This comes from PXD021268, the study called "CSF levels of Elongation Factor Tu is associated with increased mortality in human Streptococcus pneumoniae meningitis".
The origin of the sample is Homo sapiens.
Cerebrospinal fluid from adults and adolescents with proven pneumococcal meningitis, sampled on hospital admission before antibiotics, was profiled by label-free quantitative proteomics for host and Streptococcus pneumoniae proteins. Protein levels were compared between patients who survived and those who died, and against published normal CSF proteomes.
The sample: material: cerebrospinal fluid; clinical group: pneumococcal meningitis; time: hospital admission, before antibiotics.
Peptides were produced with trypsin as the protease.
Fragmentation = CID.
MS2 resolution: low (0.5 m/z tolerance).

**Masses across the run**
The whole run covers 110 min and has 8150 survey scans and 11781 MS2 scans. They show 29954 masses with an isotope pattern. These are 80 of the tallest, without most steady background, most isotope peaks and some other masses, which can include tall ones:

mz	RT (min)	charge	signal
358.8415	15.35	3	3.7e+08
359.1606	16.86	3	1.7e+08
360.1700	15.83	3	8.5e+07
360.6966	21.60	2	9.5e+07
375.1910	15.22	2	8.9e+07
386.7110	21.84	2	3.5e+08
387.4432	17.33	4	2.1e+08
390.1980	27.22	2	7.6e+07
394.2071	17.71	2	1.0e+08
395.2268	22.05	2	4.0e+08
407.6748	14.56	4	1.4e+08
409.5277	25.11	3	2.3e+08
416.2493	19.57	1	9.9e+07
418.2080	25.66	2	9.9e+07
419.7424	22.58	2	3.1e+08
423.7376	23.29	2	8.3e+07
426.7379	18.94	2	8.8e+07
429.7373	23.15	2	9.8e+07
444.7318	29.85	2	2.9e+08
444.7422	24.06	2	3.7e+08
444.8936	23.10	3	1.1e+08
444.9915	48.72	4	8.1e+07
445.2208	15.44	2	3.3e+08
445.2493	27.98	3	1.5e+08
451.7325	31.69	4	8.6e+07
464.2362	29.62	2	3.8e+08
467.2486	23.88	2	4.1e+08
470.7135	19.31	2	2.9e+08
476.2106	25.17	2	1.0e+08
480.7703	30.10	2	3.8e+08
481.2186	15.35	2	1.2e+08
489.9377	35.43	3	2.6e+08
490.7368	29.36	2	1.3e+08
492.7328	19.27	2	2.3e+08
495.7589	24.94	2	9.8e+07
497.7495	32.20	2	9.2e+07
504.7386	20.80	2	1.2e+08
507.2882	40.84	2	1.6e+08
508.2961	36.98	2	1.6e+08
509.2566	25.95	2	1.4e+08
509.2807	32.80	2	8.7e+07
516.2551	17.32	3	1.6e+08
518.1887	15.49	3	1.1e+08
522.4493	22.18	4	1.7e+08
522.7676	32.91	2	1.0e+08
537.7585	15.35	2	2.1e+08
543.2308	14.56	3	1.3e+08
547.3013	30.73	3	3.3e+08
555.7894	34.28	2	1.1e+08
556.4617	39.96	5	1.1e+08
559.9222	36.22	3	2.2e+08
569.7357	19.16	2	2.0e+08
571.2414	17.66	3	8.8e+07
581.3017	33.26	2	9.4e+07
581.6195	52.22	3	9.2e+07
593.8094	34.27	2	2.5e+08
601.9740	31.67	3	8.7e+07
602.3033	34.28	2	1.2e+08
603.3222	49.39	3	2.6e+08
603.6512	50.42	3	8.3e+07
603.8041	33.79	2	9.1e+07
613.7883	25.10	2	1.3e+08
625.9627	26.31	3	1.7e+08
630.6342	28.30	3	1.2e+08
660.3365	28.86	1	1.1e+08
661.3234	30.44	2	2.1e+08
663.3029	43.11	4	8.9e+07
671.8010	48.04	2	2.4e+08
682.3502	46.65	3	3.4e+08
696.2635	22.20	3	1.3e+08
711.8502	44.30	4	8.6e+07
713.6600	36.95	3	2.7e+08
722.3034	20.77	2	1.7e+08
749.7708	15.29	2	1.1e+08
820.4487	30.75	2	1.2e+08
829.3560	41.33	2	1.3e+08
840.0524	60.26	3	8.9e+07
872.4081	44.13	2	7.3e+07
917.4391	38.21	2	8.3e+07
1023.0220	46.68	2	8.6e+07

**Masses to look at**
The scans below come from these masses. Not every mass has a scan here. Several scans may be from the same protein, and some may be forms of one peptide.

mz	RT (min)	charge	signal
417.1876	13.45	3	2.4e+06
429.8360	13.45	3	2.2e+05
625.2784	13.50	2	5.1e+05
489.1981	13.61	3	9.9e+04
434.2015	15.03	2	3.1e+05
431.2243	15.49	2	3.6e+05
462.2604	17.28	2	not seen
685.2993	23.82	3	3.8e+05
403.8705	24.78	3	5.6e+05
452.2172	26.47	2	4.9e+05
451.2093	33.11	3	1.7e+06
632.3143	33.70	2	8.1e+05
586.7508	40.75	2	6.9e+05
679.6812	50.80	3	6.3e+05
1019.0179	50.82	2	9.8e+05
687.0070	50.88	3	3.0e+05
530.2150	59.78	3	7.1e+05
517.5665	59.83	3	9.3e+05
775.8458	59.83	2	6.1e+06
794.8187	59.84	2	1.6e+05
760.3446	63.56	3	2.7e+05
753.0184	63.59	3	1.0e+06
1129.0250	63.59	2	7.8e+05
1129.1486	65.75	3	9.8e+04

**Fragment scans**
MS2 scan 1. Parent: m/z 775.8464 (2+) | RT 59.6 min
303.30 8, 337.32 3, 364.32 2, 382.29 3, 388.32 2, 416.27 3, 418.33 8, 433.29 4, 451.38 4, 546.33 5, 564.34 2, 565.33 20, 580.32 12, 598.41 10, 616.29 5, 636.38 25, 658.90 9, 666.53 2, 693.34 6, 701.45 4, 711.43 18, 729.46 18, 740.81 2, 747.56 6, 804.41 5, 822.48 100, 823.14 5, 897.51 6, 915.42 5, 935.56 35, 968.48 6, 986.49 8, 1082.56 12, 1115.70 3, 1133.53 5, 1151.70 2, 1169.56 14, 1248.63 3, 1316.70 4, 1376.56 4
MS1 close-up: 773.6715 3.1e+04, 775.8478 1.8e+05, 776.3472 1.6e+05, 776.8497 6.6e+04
What each peak is: 303.30 y3; 364.32 b3-H2O; 382.29 b3; 418.33 y4; 451.38 b4-H2O; 565.33 y5; 598.41 b5-H2O; 616.29 b5; 636.38 y6; 658.90 y12++; 701.45 a6; 711.43 b6-H2O; 729.46 b6; 804.41 y8-H2O; 822.48 y8; 897.51 b8-H2O; 915.42 b8; 935.56 y9; 968.48 b9-H2O; 986.49 b9; 1082.56 y10; 1115.70 b10-H2O; 1133.53 b10; 1151.70 y11-H2O; 1169.56 y11; 1248.63 b11; 1316.70 y12; 1376.56 b13
Ranking:
1) SFFSFLGEAFDGAR [99%]
From: Serum amyloid A-1 protein (SAA1, P0DJI8) (or a close relative)

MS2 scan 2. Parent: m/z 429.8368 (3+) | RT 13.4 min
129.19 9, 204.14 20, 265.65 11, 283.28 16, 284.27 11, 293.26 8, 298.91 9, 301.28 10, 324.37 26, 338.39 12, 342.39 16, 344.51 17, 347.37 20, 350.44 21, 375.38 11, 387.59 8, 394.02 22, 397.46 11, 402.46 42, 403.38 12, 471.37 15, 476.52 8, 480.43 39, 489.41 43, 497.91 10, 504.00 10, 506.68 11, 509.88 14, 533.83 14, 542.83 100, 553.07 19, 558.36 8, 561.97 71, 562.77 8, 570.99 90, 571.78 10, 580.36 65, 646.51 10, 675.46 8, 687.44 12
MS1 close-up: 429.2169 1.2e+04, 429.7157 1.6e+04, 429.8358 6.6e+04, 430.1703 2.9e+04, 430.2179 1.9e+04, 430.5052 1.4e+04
What each peak is: no ion series assigned
Ranking: unassigned

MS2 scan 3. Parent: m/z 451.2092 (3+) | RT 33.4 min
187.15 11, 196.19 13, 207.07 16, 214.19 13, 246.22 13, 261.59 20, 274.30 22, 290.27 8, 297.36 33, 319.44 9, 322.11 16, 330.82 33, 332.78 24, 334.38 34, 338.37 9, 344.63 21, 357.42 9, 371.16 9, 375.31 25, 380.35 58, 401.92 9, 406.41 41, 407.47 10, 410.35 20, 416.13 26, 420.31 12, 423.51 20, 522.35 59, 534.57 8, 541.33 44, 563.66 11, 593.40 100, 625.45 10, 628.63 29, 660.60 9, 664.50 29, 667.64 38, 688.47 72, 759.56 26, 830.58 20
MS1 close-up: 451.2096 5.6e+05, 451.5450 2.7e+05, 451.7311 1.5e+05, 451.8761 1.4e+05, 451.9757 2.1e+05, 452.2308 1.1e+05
What each peak is: 297.36 y5++; 371.16 y6++ or b5-H2O++; 375.31 y3; 380.35 b5++; 522.35 y4; 593.40 y5
Ranking:
1) RC[+57.0215]H[+57.0215]TM[+15.9949]AFVTR [20%]
2) [+57.0215]-RC[+57.0215]HTM[+15.9949]AFVTR [20%]
These differ only in where the modification sits.
From: Isoform 2 of Hydroxyacyl-coenzyme A dehydrogenase, mitochondrial (HADH, Q16836-2), if the peptide is right

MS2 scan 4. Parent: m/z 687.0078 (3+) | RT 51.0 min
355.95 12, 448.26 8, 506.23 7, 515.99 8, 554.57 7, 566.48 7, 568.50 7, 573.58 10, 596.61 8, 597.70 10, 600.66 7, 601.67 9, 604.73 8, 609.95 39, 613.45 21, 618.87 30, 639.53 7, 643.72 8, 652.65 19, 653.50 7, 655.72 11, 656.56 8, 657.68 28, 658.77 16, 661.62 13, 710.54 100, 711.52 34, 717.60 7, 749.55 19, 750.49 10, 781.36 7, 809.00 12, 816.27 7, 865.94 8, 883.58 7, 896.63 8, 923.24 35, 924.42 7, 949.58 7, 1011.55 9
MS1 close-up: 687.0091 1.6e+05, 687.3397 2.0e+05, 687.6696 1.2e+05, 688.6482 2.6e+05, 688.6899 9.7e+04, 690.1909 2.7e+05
What each peak is: 355.95 y6++; 568.50 b10++; 609.95 b11-H2O++; 613.45 y5; 618.87 b11++; 710.54 y6; 711.52 y6 M+1; 809.00 y14++; 865.94 y15++; 923.24 y16++
Ranking:
1) TLDLGENQLETLPPDLLR and a sodium ion in place of a proton (+21.982 Da), position not fixed by the fragments [40%]
From: Leucine-rich alpha-2-glycoprotein (LRG1, P02750), if the peptide is right

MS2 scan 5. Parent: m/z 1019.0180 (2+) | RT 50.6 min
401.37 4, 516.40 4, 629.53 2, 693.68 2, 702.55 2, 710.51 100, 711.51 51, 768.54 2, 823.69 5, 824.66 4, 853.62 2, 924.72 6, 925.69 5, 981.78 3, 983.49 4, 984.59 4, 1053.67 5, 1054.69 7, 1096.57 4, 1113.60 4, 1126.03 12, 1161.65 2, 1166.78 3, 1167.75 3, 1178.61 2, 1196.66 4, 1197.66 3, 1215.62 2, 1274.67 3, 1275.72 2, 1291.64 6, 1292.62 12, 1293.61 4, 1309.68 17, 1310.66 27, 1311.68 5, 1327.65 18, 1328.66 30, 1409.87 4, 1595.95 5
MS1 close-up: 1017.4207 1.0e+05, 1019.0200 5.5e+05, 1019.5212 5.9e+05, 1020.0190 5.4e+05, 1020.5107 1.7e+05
What each peak is: 401.37 y3; 516.40 y4; 629.53 b6; 710.51 y6; 711.51 y6 M+1; 823.69 y7; 853.62 b8-H2O; 924.72 y8; 984.59 b9; 1053.67 y9; 1096.57 b10-NH3; 1113.60 b10; 1166.78 y10; 1196.66 b11-H2O; 1309.68 b12-H2O; 1310.66 b12-NH3; 1311.68 b12-NH3 M+1; 1327.65 b12
Ranking:
1) TLDLGENQLETLPPDLLR [90%]
From: Leucine-rich alpha-2-glycoprotein (LRG1, P02750)

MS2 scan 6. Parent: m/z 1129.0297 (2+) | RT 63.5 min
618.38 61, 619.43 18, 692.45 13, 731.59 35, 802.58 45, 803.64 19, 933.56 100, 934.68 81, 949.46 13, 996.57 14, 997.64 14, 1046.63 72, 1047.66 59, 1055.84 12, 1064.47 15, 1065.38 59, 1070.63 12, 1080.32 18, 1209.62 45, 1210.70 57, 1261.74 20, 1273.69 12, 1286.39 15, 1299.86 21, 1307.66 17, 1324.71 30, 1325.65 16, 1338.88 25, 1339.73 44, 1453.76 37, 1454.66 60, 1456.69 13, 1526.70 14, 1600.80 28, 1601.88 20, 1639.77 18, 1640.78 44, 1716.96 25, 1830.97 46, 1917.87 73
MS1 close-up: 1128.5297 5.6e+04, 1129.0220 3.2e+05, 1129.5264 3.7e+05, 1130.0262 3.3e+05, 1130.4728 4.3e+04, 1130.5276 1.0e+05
What each peak is: 618.38 y5; 619.43 y5 M+1; 731.59 y6; 802.58 y7; 803.64 y7 M+1; 933.56 y8; 1046.63 y9; 1047.66 y9 M+1; 1070.63 y18-H2O++; 1209.62 y10; 1307.66 b11-NH3; 1324.71 b11; 1325.65 b11 M+1; 1338.88 y11; 1453.76 y12; 1526.70 b13; 1600.80 y13; 1601.88 y13 M+1; 1639.77 b14
Ranking:
1) VQLSNDFDEYIMAIEQTIK [99%]
From: Complement C3 (C3, P01024)

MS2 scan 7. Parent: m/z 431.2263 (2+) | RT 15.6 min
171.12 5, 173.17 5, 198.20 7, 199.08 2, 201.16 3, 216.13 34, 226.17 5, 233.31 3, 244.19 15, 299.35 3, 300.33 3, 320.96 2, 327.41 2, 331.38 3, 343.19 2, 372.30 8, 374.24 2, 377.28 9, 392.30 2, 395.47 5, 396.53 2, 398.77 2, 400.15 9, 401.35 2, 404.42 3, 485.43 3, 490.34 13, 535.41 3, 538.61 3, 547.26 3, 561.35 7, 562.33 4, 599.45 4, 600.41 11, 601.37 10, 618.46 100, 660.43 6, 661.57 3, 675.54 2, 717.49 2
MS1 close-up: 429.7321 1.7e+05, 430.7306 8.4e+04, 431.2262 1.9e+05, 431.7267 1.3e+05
What each peak is: 216.13 a2; 226.17 b2-H2O; 244.19 b2; 372.30 b3; 377.28 y3; 485.43 b4; 490.34 y4; 600.41 y5-H2O; 618.46 y5; 717.49 y6
Ranking:
1) [+57.0215]-SVQLTEK [80%]
From: Complement C3 (C3, P01024), if the peptide is right

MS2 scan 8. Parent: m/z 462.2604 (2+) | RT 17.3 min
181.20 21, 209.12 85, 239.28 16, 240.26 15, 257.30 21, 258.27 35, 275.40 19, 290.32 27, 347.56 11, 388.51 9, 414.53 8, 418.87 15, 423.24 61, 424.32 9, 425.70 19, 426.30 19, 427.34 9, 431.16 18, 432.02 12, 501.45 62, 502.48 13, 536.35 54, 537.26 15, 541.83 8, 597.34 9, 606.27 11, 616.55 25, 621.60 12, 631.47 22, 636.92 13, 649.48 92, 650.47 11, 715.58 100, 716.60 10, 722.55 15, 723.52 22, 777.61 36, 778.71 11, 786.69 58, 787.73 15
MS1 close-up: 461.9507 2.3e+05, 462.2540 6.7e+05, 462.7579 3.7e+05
What each peak is: 181.20 a2; 209.12 b2; 257.30 y2-H2O; 275.40 y2; 290.32 b3-H2O; 388.51 y3; 423.24 b4; 424.32 b4 M+1; 501.45 y4; 502.48 y4 M+1; 536.35 b5; 537.26 b5 M+1; 616.55 y5; 631.47 b6-H2O; 649.48 b6; 650.47 b6 M+1; 715.58 y6; 716.60 y6 M+1; 777.61 b7; 778.71 b7 M+1; 786.69 y7; 787.73 y7 M+1
Ranking:
1) HAVDLIQK [90%]
From: Complement C4-B (C4B, P0C0L5) (or a close relative)

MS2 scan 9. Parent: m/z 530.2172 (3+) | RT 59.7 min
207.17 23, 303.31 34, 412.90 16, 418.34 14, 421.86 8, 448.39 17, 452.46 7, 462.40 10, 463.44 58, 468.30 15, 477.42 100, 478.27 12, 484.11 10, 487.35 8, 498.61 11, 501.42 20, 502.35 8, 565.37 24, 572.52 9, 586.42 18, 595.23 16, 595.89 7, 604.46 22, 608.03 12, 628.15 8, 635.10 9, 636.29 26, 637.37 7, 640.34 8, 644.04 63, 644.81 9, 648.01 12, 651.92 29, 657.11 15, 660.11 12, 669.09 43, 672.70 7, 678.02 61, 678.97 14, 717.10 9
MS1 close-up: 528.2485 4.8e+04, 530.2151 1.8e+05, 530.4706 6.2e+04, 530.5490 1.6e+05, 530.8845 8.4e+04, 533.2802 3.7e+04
Relative to scan 1, the neutral mass is about 37.95 Da heavier. The peaks in common include that scan's y3, y4, y5 and y6. Shifted by that mass, divided by the ion's charge: that scan's y12++ to 678.02.
What each peak is: 207.17 a2; 303.31 y3; 418.34 y4; 421.86 y8-H2O++; 468.30 b8-H2O++; 477.42 b8++; 487.35 y9++; 565.37 y5; 586.42 b10++; 604.46 y11++; 636.29 y6; 637.37 y6 M+1; 644.04 b11++; 669.09 y12-H2O++; 672.70 b12++; 678.02 y12++
Ranking:
1) SFFSFLGEAFDGAR and a calcium ion in place of two protons (+37.947 Da), position not fixed by the fragments [90%]
From: Serum amyloid A-1 protein (SAA1, P0DJI8) (or a close relative)

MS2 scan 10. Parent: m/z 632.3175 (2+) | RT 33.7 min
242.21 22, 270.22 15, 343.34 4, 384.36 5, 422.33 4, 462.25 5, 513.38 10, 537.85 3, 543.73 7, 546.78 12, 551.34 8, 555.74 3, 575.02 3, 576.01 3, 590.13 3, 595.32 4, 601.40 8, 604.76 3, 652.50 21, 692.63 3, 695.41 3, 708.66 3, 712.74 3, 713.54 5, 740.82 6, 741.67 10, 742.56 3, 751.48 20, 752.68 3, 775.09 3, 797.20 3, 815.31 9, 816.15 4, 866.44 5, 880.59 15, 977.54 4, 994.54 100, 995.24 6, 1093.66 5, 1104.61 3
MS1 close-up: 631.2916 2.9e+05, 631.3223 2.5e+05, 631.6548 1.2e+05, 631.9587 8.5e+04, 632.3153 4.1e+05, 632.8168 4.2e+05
What each peak is: 242.21 b2; 343.34 a3; 422.33 y3; 551.34 y4; 595.32 b5-NH3; 652.50 y5; 695.41 b6-H2O; 713.54 b6; 1093.66 y9
Ranking:
1) [+57.0215]-IAELQTEFQK [85%]
From: General transcription factor II-I repeat domain-containing protein 2A (GTF2IRD2, Q86UP8)

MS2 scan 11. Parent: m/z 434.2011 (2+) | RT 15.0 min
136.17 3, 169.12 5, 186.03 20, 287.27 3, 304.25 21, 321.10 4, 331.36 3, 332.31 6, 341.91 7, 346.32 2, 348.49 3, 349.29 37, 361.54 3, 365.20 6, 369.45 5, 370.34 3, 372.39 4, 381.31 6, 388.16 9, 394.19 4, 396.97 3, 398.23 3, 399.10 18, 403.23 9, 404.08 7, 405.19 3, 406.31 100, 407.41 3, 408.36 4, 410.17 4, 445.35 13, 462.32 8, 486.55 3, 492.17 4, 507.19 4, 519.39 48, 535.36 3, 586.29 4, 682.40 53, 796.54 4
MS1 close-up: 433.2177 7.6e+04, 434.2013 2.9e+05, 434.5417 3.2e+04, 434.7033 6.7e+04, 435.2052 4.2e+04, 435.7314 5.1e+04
What each peak is: 136.17 Y immonium; 169.12 b2-NH3; 186.03 b2; 341.91 y6++; 349.29 y3 or b3; 399.10 y7++; 406.31 y4; 407.41 y4 M+1; 445.35 b4-NH3; 462.32 b4; 519.39 y5; 682.40 y6; 796.54 y7
Ranking:
1) ANYIGSDK [99%]
From: Serum amyloid A-1 protein (SAA1, P0DJI8) (or a close relative)

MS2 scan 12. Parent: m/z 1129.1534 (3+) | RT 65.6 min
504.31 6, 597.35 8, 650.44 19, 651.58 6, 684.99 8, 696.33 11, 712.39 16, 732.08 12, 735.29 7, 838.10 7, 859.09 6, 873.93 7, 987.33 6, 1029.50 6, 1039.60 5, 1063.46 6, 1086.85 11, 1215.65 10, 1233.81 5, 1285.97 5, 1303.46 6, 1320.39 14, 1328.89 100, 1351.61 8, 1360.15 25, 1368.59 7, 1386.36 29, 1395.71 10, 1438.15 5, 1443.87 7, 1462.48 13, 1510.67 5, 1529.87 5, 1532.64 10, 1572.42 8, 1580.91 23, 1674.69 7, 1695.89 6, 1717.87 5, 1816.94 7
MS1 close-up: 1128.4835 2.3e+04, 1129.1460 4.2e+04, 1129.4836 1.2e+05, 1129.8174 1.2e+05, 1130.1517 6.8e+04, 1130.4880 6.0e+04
What each peak is: 650.44 y5; 651.58 y5 M+1; 712.39 b6-H2O; 859.09 y14++; 1215.65 y21++ or y10-NH3; 1328.89 y23++; 1386.36 y24++ or b12; 1395.71 y11; 1443.87 y25++; 1529.87 b27-H2O++; 1532.64 y12; 1580.91 y27++
Ranking:
1) QPNC[+57.0215]DDPETEEAALVAIDYINQNLPWGYK plus a sodium ion in place of a proton (+21.982 Da), site not determined [40%]
From: Alpha-2-HS-glycoprotein (AHSG, P02765), if the peptide is right

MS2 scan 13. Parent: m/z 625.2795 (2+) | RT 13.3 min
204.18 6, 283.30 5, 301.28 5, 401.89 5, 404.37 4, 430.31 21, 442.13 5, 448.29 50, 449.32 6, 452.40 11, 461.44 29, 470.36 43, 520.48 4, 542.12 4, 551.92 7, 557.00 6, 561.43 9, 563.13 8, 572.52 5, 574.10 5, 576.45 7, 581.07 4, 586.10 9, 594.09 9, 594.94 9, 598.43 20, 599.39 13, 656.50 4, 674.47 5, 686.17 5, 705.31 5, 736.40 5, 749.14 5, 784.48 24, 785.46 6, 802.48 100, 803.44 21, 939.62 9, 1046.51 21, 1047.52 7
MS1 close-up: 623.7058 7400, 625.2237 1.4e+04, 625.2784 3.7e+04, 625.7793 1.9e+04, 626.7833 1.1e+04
What each peak is: 204.18 y2; 283.30 a2; 301.28 y3-H2O; 430.31 b3-H2O or y4-H2O; 448.29 y4 or b3; 461.44 y8-H2O++; 470.36 y8++; 551.92 y9++; 576.45 y5; 656.50 b5-H2O; 674.47 b5; 705.31 y6; 784.48 b6-H2O or y7-H2O; 802.48 y7; 803.44 y7 M+1; 939.62 y8; 1046.51 b8; 1047.52 b8 M+1
Ranking:
1) FYHPEKEDGK [99%]
From: Complement C3 (C3, P01024)

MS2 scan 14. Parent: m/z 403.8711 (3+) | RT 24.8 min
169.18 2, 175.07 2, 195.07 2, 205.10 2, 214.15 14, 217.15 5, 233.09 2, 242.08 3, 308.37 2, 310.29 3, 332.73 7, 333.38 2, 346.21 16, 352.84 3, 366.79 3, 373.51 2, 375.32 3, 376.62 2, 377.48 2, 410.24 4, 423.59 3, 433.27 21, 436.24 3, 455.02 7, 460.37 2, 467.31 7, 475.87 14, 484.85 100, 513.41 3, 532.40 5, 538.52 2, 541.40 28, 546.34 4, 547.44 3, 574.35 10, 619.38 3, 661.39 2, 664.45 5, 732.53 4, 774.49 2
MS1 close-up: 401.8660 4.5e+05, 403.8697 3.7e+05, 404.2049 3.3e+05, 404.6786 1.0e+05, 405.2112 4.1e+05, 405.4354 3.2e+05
What each peak is: 214.15 a2; 217.15 y4++; 242.08 b2; 332.73 b6++; 346.21 y3; 433.27 y4; 436.24 b4; 475.87 y9-H2O++; 484.85 y9++; 541.40 y10++; 546.34 y5; 661.39 y6; 664.45 b6; 774.49 y7
Ranking:
1) [+57.0215]-ALGHLDLSGNR [60%]
2) ALGH[+57.0215]LDLSGNR [10%]
These differ only in where the modification sits.
From: Leucine-rich alpha-2-glycoprotein (LRG1, P02750), if the peptide is right

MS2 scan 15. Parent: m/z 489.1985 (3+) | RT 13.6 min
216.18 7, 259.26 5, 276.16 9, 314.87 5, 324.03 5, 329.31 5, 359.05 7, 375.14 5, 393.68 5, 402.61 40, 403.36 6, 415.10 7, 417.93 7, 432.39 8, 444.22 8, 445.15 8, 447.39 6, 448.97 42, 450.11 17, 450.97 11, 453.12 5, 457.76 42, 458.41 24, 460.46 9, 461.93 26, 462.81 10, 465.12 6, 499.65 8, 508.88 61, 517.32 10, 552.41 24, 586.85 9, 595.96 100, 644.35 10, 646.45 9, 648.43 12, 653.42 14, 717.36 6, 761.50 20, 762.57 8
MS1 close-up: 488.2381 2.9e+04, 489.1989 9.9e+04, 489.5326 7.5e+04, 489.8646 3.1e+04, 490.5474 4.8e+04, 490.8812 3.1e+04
What each peak is: 276.16 b2; 402.61 y3 or y7++; 460.46 y8++; 508.88 y9++; 517.32 y4; 552.41 y10++; 586.85 y11-H2O++; 595.96 y11++; 644.35 b6-H2O or y12-H2O++; 646.45 y5; 653.42 y12++; 717.36 y6
Ranking:
1) C[+57.0215]DSSPDSAEDVRK [99%]
From: Alpha-2-HS-glycoprotein (AHSG, P02765)

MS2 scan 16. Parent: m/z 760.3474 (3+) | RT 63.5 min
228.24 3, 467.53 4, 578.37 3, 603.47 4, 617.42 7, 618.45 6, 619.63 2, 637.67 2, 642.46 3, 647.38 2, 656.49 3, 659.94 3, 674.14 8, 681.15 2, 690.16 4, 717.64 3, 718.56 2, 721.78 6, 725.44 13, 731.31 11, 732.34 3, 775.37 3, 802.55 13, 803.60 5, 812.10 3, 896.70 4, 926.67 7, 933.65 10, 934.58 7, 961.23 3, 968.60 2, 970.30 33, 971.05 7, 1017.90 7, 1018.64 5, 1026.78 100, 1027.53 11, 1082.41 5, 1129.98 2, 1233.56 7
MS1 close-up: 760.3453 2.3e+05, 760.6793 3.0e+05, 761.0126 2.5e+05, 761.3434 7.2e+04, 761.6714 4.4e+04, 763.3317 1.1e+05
Relative to scan 6, the neutral mass is about 21.98 Da heavier. Shared peaks include that scan's y6, y7 and y8.
What each peak is: 228.24 b2; 617.42 b10++; 674.14 b11++; 681.15 y11++; 731.31 y6; 732.34 y6 M+1; 802.55 y7; 803.60 y7 M+1; 812.10 y13++; 926.67 y15++; 933.65 y8; 934.58 y8 M+1; 970.30 y16++; 1026.78 y17++; 1233.56 b10
Ranking:
1) VQLSNDFDEYIMAIEQTIK and a sodium ion in place of a proton (+21.982 Da), position not fixed by the fragments [90%]
From: Complement C3 (C3, P01024)

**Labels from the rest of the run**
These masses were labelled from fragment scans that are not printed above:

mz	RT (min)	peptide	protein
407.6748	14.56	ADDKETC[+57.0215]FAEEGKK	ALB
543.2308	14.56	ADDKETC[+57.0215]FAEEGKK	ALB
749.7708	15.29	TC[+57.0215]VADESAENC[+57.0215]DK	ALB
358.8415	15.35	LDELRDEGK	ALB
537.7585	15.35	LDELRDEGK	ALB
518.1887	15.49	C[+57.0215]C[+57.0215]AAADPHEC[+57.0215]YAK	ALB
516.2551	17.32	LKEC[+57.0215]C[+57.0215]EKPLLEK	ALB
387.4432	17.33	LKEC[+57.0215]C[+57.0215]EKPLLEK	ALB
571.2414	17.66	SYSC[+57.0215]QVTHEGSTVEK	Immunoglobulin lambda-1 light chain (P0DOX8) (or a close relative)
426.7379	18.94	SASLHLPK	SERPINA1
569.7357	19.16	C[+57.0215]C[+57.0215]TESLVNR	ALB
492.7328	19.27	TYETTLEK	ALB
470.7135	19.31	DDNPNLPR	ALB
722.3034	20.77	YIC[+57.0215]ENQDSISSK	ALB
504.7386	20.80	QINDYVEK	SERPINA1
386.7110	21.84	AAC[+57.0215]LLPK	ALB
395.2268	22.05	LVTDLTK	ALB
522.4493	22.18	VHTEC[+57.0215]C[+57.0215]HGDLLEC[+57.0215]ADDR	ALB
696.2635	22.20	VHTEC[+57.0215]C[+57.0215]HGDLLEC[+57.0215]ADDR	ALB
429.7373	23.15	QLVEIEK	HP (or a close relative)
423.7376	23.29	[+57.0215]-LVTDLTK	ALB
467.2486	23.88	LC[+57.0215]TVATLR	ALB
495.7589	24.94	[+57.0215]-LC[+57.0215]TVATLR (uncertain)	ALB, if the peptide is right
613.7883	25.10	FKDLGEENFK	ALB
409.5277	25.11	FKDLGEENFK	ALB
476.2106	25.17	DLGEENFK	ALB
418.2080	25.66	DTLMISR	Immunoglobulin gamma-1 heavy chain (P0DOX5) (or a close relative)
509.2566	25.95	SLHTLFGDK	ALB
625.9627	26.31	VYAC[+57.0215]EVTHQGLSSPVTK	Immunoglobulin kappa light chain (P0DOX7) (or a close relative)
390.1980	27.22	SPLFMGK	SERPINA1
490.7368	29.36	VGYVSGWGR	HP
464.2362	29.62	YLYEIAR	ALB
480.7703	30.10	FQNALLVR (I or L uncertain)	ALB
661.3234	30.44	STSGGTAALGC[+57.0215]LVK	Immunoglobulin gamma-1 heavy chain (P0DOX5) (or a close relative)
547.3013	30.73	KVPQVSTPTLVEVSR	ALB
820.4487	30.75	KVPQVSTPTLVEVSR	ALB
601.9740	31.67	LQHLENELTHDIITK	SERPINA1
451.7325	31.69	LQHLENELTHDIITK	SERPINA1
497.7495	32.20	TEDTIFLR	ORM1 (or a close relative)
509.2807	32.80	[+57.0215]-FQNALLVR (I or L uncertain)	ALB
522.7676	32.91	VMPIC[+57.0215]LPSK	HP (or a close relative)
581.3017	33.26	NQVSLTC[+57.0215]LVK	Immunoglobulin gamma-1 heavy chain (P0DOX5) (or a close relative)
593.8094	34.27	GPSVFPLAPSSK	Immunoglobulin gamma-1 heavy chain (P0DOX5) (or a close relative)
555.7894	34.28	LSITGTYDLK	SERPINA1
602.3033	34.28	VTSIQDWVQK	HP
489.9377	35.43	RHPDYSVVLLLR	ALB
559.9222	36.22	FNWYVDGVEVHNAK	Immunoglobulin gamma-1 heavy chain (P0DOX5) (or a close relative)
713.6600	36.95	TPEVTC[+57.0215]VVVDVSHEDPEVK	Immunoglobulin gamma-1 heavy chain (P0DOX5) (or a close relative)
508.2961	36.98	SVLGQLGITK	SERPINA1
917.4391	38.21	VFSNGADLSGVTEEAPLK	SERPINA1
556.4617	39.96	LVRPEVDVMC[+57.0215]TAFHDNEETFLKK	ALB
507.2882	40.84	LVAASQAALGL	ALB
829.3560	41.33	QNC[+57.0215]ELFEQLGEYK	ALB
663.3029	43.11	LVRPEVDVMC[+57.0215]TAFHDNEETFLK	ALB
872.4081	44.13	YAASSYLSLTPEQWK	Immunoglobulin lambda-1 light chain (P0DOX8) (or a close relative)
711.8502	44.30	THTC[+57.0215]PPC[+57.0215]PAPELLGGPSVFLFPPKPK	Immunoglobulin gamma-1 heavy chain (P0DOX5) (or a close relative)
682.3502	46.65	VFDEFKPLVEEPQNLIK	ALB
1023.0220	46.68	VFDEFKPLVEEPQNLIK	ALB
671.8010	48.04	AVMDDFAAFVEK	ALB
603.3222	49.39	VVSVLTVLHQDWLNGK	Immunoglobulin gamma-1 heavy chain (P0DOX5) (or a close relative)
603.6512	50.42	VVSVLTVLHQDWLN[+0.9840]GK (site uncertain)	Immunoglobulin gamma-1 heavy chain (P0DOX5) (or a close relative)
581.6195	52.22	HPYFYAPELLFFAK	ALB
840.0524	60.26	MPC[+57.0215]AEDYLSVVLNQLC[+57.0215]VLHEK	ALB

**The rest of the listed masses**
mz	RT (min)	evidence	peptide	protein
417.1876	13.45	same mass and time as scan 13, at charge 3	FYHPEKEDGK	C3
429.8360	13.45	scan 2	unassigned	-
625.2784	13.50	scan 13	FYHPEKEDGK	C3
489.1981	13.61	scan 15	C[+57.0215]DSSPDSAEDVRK	AHSG
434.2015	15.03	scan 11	ANYIGSDK	SAA1 (or a close relative)
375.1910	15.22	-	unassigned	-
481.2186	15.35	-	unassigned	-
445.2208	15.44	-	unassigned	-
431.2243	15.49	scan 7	[+57.0215]-SVQLTEK (uncertain)	C3, if the peptide is right
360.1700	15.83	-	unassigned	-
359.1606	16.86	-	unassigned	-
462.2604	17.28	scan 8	HAVDLIQK	C4B (or a close relative)
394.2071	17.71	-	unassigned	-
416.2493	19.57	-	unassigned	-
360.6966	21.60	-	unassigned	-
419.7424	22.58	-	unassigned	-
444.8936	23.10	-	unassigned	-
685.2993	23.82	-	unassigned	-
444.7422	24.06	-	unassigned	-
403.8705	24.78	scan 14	[+57.0215]-ALGHLDLSGNR (uncertain)	LRG1, if the peptide is right
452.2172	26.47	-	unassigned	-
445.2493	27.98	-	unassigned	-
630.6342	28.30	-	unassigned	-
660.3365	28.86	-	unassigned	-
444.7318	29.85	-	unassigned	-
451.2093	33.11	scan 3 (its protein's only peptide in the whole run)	RC[+57.0215]H[+57.0215]TM[+15.9949]AFVTR (only a guess)	HADH, if the peptide is right (rests on one peptide)
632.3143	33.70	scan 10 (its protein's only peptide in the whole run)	[+57.0215]-IAELQTEFQK	GTF2IRD2 (rests on one peptide)
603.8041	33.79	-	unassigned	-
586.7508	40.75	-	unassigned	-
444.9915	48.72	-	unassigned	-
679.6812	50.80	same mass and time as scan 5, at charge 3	TLDLGENQLETLPPDLLR	LRG1
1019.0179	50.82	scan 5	TLDLGENQLETLPPDLLR	LRG1
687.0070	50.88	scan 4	TLDLGENQLETLPPDLLR, carrying a sodium ion in place of a proton (+21.982 Da) at an undetermined site (only a guess)	LRG1, if the peptide is right
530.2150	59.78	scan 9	SFFSFLGEAFDGAR with a calcium ion in place of two protons (+37.947 Da); the site is not settled	SAA1 (or a close relative)
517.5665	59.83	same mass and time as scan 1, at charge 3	SFFSFLGEAFDGAR	SAA1 (or a close relative)
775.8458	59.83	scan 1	SFFSFLGEAFDGAR	SAA1 (or a close relative)
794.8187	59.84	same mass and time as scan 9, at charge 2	SFFSFLGEAFDGAR and a calcium ion in place of two protons (+37.947 Da), position not fixed by the fragments	SAA1 (or a close relative)
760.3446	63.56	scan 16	VQLSNDFDEYIMAIEQTIK, carrying a sodium ion in place of a proton (+21.982 Da) at an undetermined site	C3
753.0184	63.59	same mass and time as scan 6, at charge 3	VQLSNDFDEYIMAIEQTIK	C3
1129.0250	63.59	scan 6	VQLSNDFDEYIMAIEQTIK	C3
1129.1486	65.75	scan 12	QPNC[+57.0215]DDPETEEAALVAIDYINQNLPWGYK and a sodium ion in place of a proton (+21.982 Da), position not fixed by the fragments (only a guess)	AHSG, if the peptide is right

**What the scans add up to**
- Scans 1, 9 and 11: 2 peptides of Serum amyloid A-1 protein (SAA1, P0DJI8). These scans cover residues 20-33 and 45-52 of its 122 residues. Each could also come from a close relative.
- Scans 6, 13 and 16: 2 peptides of Complement C3 (C3, P01024). These scans cover residues 1492-1501 and 1552-1570 of its 1663 residues. Scan 7 may belong here too.